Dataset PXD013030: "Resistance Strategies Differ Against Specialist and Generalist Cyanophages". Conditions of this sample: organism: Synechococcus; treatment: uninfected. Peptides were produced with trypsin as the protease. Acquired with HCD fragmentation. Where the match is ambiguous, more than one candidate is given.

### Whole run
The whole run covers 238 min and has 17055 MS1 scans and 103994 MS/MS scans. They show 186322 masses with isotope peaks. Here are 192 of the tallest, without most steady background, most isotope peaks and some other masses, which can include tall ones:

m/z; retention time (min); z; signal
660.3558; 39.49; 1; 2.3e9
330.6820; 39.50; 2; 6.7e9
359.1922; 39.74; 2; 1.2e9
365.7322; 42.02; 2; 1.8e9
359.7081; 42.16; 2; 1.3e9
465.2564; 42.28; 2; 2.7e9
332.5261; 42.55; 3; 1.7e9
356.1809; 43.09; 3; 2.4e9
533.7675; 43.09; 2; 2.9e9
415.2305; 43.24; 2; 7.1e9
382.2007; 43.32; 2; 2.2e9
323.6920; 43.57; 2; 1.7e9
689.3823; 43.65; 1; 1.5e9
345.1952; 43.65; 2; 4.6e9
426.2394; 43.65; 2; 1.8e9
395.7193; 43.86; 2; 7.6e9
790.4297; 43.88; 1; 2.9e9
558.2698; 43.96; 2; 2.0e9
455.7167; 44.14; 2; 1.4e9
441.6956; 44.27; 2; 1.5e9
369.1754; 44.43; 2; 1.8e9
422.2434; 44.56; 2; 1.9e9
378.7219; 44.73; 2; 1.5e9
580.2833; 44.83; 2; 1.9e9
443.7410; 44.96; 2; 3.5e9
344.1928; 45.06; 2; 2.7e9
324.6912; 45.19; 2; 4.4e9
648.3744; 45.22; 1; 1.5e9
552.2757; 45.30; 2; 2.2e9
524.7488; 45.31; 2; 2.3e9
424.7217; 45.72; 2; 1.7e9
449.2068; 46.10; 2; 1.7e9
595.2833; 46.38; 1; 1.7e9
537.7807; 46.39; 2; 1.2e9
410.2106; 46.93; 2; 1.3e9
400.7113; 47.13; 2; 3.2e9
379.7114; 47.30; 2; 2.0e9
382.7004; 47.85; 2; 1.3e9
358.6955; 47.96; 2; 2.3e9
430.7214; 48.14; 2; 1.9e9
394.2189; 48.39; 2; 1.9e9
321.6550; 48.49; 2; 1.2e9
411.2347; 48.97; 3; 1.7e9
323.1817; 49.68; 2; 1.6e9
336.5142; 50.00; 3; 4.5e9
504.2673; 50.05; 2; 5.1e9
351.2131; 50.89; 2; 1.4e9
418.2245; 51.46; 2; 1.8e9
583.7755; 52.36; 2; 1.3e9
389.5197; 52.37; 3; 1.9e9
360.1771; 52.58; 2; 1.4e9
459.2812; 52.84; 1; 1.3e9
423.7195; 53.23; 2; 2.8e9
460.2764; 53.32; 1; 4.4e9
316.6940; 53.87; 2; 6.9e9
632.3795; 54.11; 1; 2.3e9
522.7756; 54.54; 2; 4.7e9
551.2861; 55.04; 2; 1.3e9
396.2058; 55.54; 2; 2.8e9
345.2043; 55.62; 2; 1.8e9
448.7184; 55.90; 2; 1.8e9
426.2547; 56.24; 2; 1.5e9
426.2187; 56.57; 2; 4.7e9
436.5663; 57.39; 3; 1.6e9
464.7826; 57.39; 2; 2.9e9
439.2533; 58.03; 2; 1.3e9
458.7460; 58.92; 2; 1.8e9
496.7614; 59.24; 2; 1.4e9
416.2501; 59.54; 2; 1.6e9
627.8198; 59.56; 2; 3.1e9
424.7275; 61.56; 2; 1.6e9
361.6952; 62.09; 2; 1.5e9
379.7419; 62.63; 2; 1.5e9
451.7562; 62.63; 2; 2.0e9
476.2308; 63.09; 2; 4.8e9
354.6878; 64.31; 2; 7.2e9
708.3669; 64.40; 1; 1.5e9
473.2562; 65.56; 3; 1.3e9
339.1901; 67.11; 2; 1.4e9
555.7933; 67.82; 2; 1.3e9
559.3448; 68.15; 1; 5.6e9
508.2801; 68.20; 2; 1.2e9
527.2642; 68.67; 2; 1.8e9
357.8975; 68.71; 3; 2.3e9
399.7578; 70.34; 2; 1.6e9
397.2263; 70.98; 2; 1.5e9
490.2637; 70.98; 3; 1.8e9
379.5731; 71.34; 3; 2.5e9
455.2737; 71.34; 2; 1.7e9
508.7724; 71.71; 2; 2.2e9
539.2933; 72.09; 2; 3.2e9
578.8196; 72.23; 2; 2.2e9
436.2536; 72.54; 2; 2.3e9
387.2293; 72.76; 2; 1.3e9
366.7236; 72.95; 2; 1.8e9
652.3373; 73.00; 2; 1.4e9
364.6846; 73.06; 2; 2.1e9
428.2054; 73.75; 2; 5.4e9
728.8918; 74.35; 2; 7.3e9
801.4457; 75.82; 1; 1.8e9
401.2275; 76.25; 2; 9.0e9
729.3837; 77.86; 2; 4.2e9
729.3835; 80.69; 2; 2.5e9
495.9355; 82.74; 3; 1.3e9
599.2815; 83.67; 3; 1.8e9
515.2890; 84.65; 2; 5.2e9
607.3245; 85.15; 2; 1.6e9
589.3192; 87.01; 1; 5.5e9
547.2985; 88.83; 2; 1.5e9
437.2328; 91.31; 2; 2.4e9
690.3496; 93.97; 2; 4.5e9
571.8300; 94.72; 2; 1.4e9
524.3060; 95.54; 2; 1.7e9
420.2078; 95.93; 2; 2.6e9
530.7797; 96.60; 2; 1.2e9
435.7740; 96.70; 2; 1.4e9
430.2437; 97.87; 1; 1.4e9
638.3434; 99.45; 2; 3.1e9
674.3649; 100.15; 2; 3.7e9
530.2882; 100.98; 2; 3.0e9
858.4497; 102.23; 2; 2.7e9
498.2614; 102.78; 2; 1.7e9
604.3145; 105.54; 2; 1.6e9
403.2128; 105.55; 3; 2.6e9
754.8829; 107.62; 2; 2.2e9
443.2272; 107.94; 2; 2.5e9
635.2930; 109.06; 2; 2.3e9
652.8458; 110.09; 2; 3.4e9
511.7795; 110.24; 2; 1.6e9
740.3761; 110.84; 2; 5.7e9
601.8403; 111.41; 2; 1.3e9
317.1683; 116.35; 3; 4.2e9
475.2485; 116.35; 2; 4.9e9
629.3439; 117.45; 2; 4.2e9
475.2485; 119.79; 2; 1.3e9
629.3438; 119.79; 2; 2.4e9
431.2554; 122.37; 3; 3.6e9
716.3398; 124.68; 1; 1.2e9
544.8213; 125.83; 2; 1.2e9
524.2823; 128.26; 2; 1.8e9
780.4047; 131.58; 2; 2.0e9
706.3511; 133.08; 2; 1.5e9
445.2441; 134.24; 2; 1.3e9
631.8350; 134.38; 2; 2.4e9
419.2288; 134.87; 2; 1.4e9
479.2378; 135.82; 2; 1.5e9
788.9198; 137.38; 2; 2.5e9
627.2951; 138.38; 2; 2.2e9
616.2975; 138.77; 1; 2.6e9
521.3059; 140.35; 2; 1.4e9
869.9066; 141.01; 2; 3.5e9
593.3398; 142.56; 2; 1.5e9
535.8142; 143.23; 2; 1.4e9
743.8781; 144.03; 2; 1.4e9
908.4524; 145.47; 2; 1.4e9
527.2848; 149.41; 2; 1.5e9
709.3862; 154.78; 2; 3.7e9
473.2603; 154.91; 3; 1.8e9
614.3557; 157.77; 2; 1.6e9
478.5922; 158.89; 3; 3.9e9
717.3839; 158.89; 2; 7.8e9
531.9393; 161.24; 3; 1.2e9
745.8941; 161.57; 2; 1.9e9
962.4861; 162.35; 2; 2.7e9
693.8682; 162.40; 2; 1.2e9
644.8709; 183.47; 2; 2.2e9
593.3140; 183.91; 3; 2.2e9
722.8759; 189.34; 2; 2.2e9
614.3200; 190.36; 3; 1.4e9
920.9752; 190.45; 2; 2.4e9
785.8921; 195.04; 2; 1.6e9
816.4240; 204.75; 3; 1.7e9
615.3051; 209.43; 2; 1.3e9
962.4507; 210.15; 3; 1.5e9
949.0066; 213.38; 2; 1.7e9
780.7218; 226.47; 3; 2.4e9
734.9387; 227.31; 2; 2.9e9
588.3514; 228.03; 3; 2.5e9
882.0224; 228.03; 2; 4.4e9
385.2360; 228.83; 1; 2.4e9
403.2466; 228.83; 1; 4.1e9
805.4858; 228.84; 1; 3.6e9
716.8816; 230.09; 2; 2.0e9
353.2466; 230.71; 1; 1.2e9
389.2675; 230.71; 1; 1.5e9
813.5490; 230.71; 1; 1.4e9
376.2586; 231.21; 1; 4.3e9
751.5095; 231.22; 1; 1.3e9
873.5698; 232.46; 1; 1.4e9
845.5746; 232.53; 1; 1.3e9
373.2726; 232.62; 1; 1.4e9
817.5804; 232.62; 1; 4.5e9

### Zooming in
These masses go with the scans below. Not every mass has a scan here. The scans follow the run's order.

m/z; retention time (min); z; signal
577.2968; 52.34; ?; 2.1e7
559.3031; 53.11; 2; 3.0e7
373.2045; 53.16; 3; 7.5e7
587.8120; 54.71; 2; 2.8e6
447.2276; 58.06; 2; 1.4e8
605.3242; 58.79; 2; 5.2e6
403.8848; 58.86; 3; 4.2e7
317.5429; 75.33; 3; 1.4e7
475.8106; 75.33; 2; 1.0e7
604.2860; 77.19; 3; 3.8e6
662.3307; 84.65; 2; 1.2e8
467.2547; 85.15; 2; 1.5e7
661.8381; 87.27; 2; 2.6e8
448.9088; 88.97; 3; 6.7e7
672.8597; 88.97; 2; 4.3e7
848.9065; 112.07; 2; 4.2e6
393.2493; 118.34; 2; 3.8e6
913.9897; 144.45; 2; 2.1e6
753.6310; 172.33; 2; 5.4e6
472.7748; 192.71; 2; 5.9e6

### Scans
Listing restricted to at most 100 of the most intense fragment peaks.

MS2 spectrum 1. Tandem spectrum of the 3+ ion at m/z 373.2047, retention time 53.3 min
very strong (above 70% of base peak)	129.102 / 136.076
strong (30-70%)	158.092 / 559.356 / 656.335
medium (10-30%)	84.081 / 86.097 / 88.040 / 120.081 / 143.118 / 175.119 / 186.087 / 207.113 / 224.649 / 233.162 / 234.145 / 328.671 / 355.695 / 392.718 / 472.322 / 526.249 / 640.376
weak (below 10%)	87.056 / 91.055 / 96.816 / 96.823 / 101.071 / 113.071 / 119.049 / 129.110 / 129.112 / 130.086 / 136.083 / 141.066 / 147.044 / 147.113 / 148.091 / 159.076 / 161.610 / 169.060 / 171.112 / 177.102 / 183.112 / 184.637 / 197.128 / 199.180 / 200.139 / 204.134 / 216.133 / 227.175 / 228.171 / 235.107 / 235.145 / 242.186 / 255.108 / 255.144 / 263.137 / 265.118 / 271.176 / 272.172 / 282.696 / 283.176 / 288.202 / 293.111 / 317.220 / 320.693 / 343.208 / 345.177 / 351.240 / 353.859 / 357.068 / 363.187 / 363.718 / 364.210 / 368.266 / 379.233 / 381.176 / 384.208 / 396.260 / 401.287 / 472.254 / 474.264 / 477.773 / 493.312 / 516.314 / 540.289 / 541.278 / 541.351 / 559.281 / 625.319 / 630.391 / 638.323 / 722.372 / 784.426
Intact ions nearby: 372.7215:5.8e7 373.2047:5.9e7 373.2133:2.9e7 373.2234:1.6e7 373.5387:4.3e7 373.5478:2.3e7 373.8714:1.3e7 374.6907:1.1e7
Interpretation: YAVKPSEAPR (very strong)
Peak annotations:
84.081: imm K-NH3
129.112: imm R
136.076: imm Y
158.092: y1-NH3
175.119: y1
207.113: a2
235.107: b2
255.144: y2-NH3
272.172: y2
328.671: y6++
343.208: y3
384.208: y7-NH3++
392.718: y7++
396.260: int. AVKP
472.254: y4
477.773: y9++
559.281: y5
638.323: y6-H2O
656.335: y6
784.426: y7

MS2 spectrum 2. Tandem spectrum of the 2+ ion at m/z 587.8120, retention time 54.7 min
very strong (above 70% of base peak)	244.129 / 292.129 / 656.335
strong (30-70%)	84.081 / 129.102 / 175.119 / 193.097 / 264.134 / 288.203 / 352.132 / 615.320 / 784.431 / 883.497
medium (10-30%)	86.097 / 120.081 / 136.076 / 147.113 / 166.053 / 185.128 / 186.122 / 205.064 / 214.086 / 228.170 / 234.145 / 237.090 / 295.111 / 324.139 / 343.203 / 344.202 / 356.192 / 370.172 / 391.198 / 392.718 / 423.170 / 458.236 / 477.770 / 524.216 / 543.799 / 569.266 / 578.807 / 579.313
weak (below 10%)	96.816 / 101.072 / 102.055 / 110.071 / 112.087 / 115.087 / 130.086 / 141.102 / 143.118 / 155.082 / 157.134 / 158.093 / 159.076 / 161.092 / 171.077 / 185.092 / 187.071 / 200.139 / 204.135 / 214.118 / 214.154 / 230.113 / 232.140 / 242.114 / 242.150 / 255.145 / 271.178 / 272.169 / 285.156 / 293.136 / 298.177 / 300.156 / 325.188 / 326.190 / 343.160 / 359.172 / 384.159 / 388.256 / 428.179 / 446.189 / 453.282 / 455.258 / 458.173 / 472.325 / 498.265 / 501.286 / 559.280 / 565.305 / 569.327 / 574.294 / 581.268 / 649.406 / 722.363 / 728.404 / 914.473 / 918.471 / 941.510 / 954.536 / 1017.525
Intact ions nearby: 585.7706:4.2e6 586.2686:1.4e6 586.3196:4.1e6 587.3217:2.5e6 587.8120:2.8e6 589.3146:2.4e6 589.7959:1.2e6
Against scan 1, the neutral mass is about 57.02 Da heavier. Recurring here: scan 1's y1, y2, y5, y6, y7, y7++ and y9++. Shifted by that mass: that scan's b2 to 292.129.
Interpretation: [Carbamidomethyl]-YAVKPSEAPR (strong)
Peak annotations:
84.081: imm K-NH3
102.055: imm E
112.087: imm R-NH3
136.076: imm Y
158.093: y1-NH3
175.119: y1
193.097: a1
255.145: y2-NH3
264.134: a2
272.169: y2
292.129: b2
391.198: b3
392.718: y7++
477.770: y9++
501.286: b4-H2O
559.280: y5
578.807: parent-H2O++
579.313: parent-H2O++ isotope
656.335: y6
784.431: y7
883.497: y8
954.536: y9

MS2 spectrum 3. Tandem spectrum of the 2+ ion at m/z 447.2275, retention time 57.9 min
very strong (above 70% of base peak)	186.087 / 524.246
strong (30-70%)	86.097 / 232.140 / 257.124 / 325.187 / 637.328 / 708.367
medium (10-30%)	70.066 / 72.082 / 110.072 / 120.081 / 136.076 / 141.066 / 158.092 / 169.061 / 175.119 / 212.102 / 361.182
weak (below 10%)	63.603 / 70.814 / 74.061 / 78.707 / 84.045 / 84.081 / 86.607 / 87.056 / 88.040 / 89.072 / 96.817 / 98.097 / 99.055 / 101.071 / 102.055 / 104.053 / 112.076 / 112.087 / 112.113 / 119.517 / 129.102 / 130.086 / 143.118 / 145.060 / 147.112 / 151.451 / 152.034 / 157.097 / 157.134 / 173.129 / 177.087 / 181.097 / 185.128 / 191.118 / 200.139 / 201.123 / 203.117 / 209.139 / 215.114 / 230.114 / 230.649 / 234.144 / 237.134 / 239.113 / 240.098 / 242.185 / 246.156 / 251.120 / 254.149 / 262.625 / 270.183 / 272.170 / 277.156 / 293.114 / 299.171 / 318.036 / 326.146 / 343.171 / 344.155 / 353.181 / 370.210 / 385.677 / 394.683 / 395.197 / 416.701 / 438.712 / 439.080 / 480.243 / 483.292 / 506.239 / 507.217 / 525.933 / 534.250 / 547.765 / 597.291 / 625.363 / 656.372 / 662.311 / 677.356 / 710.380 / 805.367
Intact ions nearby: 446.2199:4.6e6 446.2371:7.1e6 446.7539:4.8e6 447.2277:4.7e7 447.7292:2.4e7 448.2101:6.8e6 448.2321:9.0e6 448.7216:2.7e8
Interpretation: ANALYEGR (very strong)
Peak annotations:
84.045: imm E-H2O
86.097: imm L/I
87.056: imm N
102.055: imm E
112.087: imm R-NH3
136.076: imm Y
157.134: int. AL-CO
158.092: a2
169.061: b2-NH3
175.119: y1
185.128: int. AL
186.087: b2
215.114: y2-NH3
232.140: y2
239.113: b3-H2O
240.098: b3-NH3
257.124: b3
262.625: y4++
277.156: int. LY
293.114: int. YE
299.171: int. NAL
343.171: y3-H2O
344.155: y3-NH3
353.181: b4-NH3
361.182: y3
370.210: b4
438.712: parent-NH3++
506.239: y4-H2O
507.217: y4-NH3
524.246: y4
637.328: y5
662.311: b6
708.367: y6

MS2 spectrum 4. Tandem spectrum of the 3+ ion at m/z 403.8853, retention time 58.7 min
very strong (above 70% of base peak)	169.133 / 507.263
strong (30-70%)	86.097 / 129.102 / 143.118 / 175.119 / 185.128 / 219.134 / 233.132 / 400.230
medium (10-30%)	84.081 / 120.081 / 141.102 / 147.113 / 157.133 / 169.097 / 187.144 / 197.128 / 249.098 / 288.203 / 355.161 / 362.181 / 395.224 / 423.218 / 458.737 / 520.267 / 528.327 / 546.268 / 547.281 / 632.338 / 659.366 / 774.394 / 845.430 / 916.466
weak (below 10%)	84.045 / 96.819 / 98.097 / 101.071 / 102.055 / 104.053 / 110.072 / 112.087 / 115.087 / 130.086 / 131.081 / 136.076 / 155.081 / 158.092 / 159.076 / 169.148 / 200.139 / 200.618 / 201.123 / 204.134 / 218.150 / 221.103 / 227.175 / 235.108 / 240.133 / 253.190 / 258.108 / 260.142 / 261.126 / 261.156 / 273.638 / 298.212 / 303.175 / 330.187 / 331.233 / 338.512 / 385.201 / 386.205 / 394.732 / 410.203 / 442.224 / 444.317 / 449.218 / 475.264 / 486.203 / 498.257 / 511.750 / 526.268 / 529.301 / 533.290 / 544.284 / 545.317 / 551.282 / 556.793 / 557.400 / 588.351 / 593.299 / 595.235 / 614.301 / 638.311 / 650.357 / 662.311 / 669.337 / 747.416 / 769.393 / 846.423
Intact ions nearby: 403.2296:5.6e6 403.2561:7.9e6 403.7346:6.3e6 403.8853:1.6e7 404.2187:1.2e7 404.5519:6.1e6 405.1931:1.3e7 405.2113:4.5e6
Interpretation: PVPAADMKPGAR (very strong)
Peak annotations:
84.081: imm K-NH3
104.053: imm M
112.087: imm R-NH3
158.092: y1-NH3
169.133: a2
175.119: y1
197.128: b2
200.618: y4++
240.133: int. PAA
258.108: int. AAD
303.175: y3
330.187: y6++
338.512: y10+++
355.161: int. PAAD
400.230: y4
423.218: y8++
458.737: y9++
486.203: int. PAADM
498.257: y10-H2O++
507.263: y10++
528.327: y5
551.282: b6
556.793: y11++
614.301: int. PAADMK
659.366: y6
774.394: y7
845.430: y8
916.466: y9

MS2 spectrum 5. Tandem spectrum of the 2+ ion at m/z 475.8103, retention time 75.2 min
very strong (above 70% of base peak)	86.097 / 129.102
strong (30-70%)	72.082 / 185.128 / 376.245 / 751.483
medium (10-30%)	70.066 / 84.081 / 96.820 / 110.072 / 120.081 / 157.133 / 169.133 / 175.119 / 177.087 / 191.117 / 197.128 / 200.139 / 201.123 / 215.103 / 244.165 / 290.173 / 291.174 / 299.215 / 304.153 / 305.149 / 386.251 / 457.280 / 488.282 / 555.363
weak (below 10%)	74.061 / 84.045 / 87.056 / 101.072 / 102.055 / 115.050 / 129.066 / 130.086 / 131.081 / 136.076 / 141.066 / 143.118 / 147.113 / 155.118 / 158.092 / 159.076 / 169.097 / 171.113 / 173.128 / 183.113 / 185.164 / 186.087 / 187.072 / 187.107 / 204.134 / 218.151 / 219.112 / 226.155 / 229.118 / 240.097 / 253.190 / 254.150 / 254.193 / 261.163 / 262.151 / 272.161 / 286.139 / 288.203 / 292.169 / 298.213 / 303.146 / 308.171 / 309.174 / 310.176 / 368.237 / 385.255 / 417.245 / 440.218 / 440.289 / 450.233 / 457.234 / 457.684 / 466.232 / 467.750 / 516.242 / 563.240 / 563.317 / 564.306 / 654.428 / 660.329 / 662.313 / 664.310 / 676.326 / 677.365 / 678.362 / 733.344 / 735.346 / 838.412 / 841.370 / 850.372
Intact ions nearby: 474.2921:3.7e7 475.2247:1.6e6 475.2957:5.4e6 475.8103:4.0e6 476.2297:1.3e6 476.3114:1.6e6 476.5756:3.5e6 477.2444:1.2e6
Interpretation: AKPVGLPLR (very strong)
Peak annotations:
70.066: imm P
72.082: imm V
84.081: imm K-NH3
86.097: imm L/I
158.092: y1-NH3
175.119: y1
183.113: b2-NH3
200.139: b2
254.150: int. PVG
288.203: y2
376.245: y7++
385.255: y3
440.289: y8++
555.363: y5
654.428: y6
751.483: y7
Looks chimeric with: GGADPKGEEVAELR, charge 3, m/z 476.58; its peaks: b2 115.050, b3 186.087, y3 417.245, y4 488.282, b9 841.370

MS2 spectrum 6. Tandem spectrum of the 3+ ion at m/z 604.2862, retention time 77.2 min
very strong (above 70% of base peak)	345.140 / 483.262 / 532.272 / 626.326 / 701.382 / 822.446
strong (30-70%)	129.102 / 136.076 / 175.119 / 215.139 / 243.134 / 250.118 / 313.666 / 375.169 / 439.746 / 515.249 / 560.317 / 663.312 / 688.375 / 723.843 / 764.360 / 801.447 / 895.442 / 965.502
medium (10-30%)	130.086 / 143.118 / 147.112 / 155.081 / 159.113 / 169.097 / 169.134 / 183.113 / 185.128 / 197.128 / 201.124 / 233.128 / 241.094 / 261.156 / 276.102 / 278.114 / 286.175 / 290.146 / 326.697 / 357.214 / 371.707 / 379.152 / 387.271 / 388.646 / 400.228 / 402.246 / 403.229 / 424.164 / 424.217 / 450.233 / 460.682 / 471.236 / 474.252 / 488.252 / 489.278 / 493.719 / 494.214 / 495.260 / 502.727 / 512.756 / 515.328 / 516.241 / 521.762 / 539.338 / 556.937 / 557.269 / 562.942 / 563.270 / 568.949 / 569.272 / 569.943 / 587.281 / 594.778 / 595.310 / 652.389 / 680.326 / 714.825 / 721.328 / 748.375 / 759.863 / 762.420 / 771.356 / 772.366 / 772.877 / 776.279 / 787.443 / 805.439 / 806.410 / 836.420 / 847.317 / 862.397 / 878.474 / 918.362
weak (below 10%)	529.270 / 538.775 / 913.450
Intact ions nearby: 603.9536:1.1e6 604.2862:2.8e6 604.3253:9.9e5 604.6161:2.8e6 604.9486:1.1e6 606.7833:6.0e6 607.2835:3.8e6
Interpretation: AC[Carbamidomethyl]EESQAAAAPVPPQER (strong)
Peak annotations:
175.119: y1
313.666: y5++
474.252: y9-NH3++
529.270: y4
626.326: y5
822.446: y7
847.317: b8
918.362: b9

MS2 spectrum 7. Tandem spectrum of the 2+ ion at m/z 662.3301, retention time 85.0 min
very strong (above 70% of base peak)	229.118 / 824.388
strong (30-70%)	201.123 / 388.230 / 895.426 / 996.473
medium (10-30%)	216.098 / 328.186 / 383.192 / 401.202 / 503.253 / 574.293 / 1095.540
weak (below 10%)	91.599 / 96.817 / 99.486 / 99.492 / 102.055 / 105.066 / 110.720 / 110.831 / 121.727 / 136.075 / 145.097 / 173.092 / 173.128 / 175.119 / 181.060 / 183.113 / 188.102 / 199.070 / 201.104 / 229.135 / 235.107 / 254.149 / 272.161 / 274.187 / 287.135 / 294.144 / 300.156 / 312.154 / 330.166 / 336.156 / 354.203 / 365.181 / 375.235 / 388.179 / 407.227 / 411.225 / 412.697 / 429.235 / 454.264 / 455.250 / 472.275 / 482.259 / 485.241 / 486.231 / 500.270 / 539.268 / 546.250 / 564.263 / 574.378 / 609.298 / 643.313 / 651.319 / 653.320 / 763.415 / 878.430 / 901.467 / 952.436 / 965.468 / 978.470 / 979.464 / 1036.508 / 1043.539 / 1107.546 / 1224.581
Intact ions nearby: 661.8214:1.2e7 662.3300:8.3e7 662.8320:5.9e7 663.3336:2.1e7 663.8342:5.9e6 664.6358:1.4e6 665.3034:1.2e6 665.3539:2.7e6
Interpretation: VEVTAYSAN[Deamidated]NVR (very strong)
Peak annotations:
102.055: imm E
136.075: imm Y
145.097: int. TA-CO
173.092: int. TA
175.119: y1
201.123: a2
229.118: b2
235.107: int. AY
254.149: int. VTA-H2O
272.161: int. VTA
274.187: y2
312.154: int. EVT-H2O
328.186: b3
330.166: int. EVT
336.156: int. TAY
388.230: y3
401.202: int. EVTA
411.225: b4-H2O
412.697: y7++
429.235: b4
472.275: a5
482.259: b5-H2O
486.231: y4-NH3
500.270: b5
503.253: y4
539.268: y10-H2O++
574.293: y5
643.313: y6-H2O
653.320: parent-H2O++
824.388: y7
895.426: y8
978.470: y9-H2O
996.473: y9
1095.540: y10
1224.581: y11

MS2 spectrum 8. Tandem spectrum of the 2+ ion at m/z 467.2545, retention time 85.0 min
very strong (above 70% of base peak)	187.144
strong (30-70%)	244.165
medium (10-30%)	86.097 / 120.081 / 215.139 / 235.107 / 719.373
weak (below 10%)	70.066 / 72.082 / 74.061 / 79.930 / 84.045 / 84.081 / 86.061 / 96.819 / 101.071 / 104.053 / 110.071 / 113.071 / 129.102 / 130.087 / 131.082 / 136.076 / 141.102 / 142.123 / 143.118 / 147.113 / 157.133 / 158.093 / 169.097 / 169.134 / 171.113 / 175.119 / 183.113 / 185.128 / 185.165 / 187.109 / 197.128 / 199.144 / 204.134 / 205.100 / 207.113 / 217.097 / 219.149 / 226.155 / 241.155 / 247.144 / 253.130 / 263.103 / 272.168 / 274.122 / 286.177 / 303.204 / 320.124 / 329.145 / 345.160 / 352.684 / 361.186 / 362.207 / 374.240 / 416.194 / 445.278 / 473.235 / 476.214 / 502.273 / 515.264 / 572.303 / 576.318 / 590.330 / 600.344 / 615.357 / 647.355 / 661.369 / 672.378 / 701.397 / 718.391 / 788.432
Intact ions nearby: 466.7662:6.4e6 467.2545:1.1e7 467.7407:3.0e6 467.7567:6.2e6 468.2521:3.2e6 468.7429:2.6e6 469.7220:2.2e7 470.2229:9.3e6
Interpretation: TLFVNDPK (very strong)
Peak annotations:
70.066: imm P
72.082: imm V
74.061: a1
84.081: imm K-NH3
86.097: imm L/I
120.081: imm F
129.102: y1-H2O
130.087: y1-NH3
147.113: y1
187.144: a2
197.128: b2-H2O
215.139: b2
219.149: int. FV-CO
226.155: y2-H2O
244.165: y2
247.144: int. FV
329.145: int. VND
361.186: int. FVN
362.207: b3
473.235: y4
476.214: int. FVND
572.303: y5
719.373: y6

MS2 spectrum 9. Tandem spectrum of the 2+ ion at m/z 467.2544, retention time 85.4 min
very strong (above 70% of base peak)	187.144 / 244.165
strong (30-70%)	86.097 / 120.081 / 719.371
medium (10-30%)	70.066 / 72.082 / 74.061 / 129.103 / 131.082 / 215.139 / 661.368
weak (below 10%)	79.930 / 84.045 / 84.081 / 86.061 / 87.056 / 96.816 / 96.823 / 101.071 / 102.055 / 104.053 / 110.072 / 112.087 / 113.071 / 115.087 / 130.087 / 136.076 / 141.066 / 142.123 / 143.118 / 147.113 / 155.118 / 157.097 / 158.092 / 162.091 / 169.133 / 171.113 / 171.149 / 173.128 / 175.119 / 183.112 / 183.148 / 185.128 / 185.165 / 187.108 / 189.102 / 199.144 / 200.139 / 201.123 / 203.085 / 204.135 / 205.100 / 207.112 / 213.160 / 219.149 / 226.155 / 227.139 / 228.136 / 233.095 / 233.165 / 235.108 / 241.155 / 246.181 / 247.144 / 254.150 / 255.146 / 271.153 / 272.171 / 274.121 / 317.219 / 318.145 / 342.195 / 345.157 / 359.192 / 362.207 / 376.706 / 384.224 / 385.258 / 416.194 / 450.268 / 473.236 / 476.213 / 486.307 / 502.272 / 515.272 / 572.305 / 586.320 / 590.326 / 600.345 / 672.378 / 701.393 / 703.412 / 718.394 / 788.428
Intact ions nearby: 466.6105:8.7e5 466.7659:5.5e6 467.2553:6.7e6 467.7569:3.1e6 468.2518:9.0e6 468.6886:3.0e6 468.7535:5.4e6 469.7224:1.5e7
Same precursor as scan 8 and at about the same time. Recurring here: scan 8's b2, b3, y1, y2, y4, y5 and y6.
Interpretation: TLFVNDPK (very strong)
Peak annotations:
70.066: imm P
72.082: imm V
74.061: a1
84.081: imm K-NH3
86.097: imm L/I
87.056: imm N
120.081: imm F
129.103: y1-H2O
130.087: y1-NH3
147.113: y1
187.144: a2
215.139: b2
219.149: int. FV-CO
226.155: y2-H2O
227.139: y2-NH3
244.165: y2
247.144: int. FV
359.192: y3
362.207: b3
473.236: y4
476.213: int. FVND
572.305: y5
719.371: y6

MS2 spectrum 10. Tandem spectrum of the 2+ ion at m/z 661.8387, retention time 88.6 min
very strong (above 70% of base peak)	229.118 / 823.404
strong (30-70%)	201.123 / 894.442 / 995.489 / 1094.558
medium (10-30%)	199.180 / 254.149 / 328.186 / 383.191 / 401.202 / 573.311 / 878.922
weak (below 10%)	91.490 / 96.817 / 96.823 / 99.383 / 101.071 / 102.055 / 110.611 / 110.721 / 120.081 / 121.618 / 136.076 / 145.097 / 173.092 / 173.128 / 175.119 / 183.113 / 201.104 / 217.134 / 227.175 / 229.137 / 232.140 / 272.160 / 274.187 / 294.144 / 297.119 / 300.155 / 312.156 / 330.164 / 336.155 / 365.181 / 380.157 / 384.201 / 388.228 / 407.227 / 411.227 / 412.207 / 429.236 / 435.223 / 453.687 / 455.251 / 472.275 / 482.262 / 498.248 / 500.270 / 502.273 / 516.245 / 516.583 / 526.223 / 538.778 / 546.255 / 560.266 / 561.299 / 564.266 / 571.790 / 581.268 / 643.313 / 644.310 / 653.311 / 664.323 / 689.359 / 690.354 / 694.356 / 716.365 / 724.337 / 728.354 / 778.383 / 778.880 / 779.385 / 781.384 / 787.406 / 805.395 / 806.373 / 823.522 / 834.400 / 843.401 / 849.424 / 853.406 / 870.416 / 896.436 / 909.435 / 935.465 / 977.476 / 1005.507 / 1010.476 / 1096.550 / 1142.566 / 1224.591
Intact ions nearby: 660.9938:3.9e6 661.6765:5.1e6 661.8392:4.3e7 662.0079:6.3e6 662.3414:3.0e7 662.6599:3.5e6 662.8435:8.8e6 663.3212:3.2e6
Compared with scan 7, this peptide measures about 0.98 Da lighter. Recurring here: scan 7's b2, b3, b4, b5, y1, y2 and y3. Moved by the same mass, divided by the ion's charge: scan 7's y4 to 502.273, y5 to 573.311, y7 to 823.404, y7++ to 412.207, y8 to 894.442.
Interpretation: VEVTAYSANNVR (very strong)
Peak annotations:
102.055: imm E
136.076: imm Y
145.097: int. TA-CO
173.092: int. TA
175.119: y1
201.123: a2
229.118: b2
254.149: int. VTA-H2O
272.160: int. VTA
274.187: y2
312.156: int. EVT-H2O
328.186: b3
330.164: int. EVT
336.155: int. TAY
388.228: y3
401.202: int. EVTA
411.227: b4-H2O
412.207: y7++
429.236: b4
435.223: int. VTAY
472.275: a5
482.262: b5-H2O
498.248: y9++
500.270: b5
502.273: y4
538.778: y10-H2O++
573.311: y5
643.313: y6-NH3
805.395: y7-H2O
806.373: y7-NH3
823.404: y7
894.442: y8
977.476: y9-H2O
995.489: y9
1094.558: y10

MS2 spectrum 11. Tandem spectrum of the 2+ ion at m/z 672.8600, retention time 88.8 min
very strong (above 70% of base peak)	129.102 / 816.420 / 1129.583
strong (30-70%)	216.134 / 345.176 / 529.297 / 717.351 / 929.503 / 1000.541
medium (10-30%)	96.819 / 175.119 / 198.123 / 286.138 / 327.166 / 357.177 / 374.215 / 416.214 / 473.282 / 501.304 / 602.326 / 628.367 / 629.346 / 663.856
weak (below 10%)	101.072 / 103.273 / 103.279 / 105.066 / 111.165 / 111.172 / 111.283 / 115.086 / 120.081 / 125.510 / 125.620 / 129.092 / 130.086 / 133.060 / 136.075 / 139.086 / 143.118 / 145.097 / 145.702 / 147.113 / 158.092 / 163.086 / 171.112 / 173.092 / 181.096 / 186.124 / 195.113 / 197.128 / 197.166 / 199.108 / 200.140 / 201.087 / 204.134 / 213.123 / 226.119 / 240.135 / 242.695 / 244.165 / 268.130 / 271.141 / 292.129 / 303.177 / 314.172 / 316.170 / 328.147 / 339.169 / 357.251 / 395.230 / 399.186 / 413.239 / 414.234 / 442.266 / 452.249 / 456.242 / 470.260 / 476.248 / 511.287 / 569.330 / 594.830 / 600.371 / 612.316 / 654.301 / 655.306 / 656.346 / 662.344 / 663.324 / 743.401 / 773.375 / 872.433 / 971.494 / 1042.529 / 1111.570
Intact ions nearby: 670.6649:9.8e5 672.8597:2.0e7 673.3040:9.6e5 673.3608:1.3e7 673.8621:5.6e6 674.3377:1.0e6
Interpretation: SKEALVDEVAQR (very strong)
Peak annotations:
101.072: imm Q
143.118: int. VA-CO
158.092: y1-NH3
171.112: int. VA
173.092: int. EA-CO
175.119: y1
198.123: b2-H2O
199.108: b2-NH3
201.087: int. EA
216.134: b2
303.177: y2
314.172: int. EAL
327.166: b3-H2O
328.147: b3-NH3
345.176: b3
374.215: y3
399.186: b4-NH3
413.239: int. EALV
416.214: b4
442.266: int. KEAL
473.282: y4
501.304: a5
511.287: b5-H2O
529.297: b5
600.371: a6
602.326: y5
628.367: b6
629.346: y11++
663.856: parent-H2O++
717.351: y6
816.420: y7
872.433: b8
929.503: y8
971.494: b9
1000.541: y9
1111.570: y10-H2O
1129.583: y10

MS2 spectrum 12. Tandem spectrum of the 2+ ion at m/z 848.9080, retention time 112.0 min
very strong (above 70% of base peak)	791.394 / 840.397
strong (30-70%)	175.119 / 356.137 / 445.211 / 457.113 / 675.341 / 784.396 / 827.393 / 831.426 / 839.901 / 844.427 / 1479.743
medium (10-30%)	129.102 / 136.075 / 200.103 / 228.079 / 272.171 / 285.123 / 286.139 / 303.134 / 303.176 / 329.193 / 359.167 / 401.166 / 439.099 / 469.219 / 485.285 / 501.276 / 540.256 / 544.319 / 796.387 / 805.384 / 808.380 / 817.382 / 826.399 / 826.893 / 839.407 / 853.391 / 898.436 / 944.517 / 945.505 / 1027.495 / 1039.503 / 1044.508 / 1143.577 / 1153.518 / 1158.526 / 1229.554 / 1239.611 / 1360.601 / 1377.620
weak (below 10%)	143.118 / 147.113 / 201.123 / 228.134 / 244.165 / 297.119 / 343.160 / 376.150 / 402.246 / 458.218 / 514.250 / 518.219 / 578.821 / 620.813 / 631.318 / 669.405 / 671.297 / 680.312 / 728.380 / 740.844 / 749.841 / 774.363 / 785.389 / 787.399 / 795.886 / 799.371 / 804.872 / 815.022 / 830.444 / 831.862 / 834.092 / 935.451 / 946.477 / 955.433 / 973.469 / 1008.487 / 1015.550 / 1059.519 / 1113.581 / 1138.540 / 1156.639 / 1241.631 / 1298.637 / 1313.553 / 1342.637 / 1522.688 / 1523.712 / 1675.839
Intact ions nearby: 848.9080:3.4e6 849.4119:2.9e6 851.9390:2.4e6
Interpretation: DTTTIVAEGNEAAVGAR plus a sodium ion in place of a proton (+21.982 Da), site not determined (strong)
Peak annotations:
175.119: y1
228.134: int. AVG
303.176: y3
402.246: y4
514.250: y11-NH3++
544.319: y6
787.399: y8
827.393: y9-NH3
839.901: parent-H2O++
840.397: parent-NH3++
844.427: y9
853.391: b8
973.469: y10
1044.508: y11
1143.577: y12
1377.620: b14-NH3
1522.688: b16

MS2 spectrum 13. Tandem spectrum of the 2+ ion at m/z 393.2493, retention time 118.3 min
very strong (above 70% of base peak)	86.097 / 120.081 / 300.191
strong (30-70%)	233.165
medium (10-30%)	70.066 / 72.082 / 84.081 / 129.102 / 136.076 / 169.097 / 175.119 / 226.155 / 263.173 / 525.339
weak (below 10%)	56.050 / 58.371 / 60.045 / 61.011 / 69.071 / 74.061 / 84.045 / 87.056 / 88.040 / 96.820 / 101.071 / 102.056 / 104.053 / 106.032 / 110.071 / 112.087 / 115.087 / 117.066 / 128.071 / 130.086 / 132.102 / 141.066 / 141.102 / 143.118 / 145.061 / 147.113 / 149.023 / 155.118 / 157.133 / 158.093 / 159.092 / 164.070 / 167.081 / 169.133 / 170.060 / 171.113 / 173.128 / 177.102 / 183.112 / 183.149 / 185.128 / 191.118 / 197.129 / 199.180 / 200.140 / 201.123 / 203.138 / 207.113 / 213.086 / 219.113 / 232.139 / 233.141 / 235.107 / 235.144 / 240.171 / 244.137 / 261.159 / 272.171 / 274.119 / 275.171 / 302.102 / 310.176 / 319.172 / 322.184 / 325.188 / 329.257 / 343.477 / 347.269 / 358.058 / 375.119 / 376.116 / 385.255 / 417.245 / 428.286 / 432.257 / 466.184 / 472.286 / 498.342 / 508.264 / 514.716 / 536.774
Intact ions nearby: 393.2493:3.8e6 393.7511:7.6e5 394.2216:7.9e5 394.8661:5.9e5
Interpretation: LFPKPAI (strong)
Peak annotations:
70.066: imm P
84.081: imm K-NH3
86.097: imm L/I
120.081: imm F
132.102: y1
141.102: int. PA-CO
169.097: int. PA
185.128: y2-H2O
203.138: y2
226.155: int. PK
233.165: a2
235.144: b4-NH3++
261.159: b2
263.173: y5++
300.191: y3
428.286: y4
525.339: y5

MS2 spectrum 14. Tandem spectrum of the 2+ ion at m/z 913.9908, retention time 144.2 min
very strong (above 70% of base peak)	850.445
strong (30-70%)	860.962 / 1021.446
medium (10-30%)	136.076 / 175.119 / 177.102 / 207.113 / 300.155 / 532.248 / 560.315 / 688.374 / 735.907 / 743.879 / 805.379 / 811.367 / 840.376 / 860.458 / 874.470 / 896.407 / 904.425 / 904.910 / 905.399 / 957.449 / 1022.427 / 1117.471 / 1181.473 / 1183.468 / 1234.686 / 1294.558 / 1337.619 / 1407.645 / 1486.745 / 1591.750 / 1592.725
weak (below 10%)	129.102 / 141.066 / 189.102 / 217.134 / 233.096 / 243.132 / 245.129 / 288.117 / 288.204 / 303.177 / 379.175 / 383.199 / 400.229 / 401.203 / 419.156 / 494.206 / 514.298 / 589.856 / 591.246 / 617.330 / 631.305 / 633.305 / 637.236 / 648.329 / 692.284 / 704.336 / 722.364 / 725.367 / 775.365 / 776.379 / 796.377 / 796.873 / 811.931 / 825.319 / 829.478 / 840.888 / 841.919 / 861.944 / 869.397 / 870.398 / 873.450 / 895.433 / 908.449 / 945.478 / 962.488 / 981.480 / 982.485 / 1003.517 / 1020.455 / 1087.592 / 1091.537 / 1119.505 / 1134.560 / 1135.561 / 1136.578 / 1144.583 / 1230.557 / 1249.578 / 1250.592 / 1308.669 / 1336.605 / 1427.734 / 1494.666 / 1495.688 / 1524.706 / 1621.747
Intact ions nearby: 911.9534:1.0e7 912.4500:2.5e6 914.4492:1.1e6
Interpretation: VAADYERPLEVIAPGAR (strong)
Peak annotations:
136.076: imm Y
175.119: y1
303.177: y3
383.199: y4-NH3
400.229: y4
589.856: y11++
735.907: y13++
805.379: b7
1144.583: b10
1427.734: b13

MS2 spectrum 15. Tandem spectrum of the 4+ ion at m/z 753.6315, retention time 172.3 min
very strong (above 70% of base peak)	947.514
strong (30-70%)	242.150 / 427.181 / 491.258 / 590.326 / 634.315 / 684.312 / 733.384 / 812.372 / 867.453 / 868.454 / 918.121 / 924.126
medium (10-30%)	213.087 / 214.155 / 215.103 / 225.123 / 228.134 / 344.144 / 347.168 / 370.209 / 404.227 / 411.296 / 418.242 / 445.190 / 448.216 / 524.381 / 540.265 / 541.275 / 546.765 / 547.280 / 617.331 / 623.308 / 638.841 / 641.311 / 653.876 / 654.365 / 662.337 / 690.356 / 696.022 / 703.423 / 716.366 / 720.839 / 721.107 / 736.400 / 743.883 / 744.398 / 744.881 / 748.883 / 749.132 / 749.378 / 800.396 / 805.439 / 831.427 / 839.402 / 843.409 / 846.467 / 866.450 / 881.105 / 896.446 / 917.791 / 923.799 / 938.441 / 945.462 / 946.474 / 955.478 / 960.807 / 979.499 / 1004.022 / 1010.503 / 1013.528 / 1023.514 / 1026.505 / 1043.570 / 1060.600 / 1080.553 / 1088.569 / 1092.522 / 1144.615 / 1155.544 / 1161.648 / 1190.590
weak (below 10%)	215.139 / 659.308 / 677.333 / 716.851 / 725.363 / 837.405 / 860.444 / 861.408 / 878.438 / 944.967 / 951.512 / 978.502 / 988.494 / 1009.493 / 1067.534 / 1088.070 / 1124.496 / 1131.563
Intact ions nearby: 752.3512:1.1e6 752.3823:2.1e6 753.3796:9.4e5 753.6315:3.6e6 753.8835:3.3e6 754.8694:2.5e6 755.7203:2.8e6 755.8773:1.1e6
Interpretation: LQQLEHELQTLKQEHETLQSQYMR picked at isotope +1 (very strong)
Peak annotations:
214.155: a2
225.123: b2-NH3
242.150: b2
370.209: b3
662.337: b16+++
684.312: y5
696.022: b17+++
748.883: parent-H2O++++
749.132: parent-H2O++++ isotope
749.378: parent-H2O++++ 2nd isotope
800.396: y19+++
812.372: y6
839.402: y13++
843.409: y20+++
861.408: b7-NH3
878.438: b7
881.105: y21+++
923.799: y22+++
924.126: y22+++ isotope
946.474: y15++
1010.503: y16++
1026.505: y8
1131.563: y18++
1155.544: y9

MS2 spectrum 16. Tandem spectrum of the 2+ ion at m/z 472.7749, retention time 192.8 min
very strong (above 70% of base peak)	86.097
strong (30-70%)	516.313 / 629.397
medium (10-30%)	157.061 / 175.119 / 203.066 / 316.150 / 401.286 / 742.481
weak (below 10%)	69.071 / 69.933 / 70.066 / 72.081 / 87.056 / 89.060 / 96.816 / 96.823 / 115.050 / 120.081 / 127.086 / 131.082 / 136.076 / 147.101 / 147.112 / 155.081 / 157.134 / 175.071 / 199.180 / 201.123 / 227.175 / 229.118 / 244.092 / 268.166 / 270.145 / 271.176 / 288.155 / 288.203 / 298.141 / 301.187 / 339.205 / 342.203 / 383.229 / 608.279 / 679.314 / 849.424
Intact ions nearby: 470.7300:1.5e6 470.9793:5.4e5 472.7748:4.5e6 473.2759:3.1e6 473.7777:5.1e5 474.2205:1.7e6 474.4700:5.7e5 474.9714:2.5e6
Interpretation: SDILDLLR (very strong)
Peak annotations:
86.097: imm L/I
175.071: a2
175.119: y1
199.180: int. IL-CO
201.123: int. DI-CO
203.066: b2
227.175: int. IL
229.118: int. DI
271.176: y2-NH3
288.155: a3
288.203: y2
298.141: b3-H2O
316.150: b3
342.203: int. DIL
401.286: y3
516.313: y4
629.397: y5
742.481: y6

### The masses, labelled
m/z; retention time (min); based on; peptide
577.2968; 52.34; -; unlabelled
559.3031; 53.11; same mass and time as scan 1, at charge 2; YAVKPSEAPR
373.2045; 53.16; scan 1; YAVKPSEAPR
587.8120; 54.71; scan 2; [Carbamidomethyl]-YAVKPSEAPR
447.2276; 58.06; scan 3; ANALYEGR
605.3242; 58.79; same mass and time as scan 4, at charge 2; PVPAADMKPGAR
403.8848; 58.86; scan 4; PVPAADMKPGAR
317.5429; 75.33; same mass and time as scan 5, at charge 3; AKPVGLPLR
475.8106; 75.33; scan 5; AKPVGLPLR
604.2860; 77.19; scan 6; AC[Carbamidomethyl]EESQAAAAPVPPQER
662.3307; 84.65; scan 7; VEVTAYSAN[Deamidated]NVR
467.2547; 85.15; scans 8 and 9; TLFVNDPK
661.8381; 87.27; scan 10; VEVTAYSANNVR
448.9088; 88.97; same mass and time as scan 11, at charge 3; SKEALVDEVAQR
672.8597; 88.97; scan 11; SKEALVDEVAQR
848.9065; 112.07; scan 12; DTTTIVAEGNEAAVGAR with a sodium ion in place of a proton (+21.982 Da) (unlocalised)
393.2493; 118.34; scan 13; LFPKPAI
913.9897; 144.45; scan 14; VAADYERPLEVIAPGAR
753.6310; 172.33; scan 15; LQQLEHELQTLKQEHETLQSQYMR picked at isotope +1
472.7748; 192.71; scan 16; SDILDLLR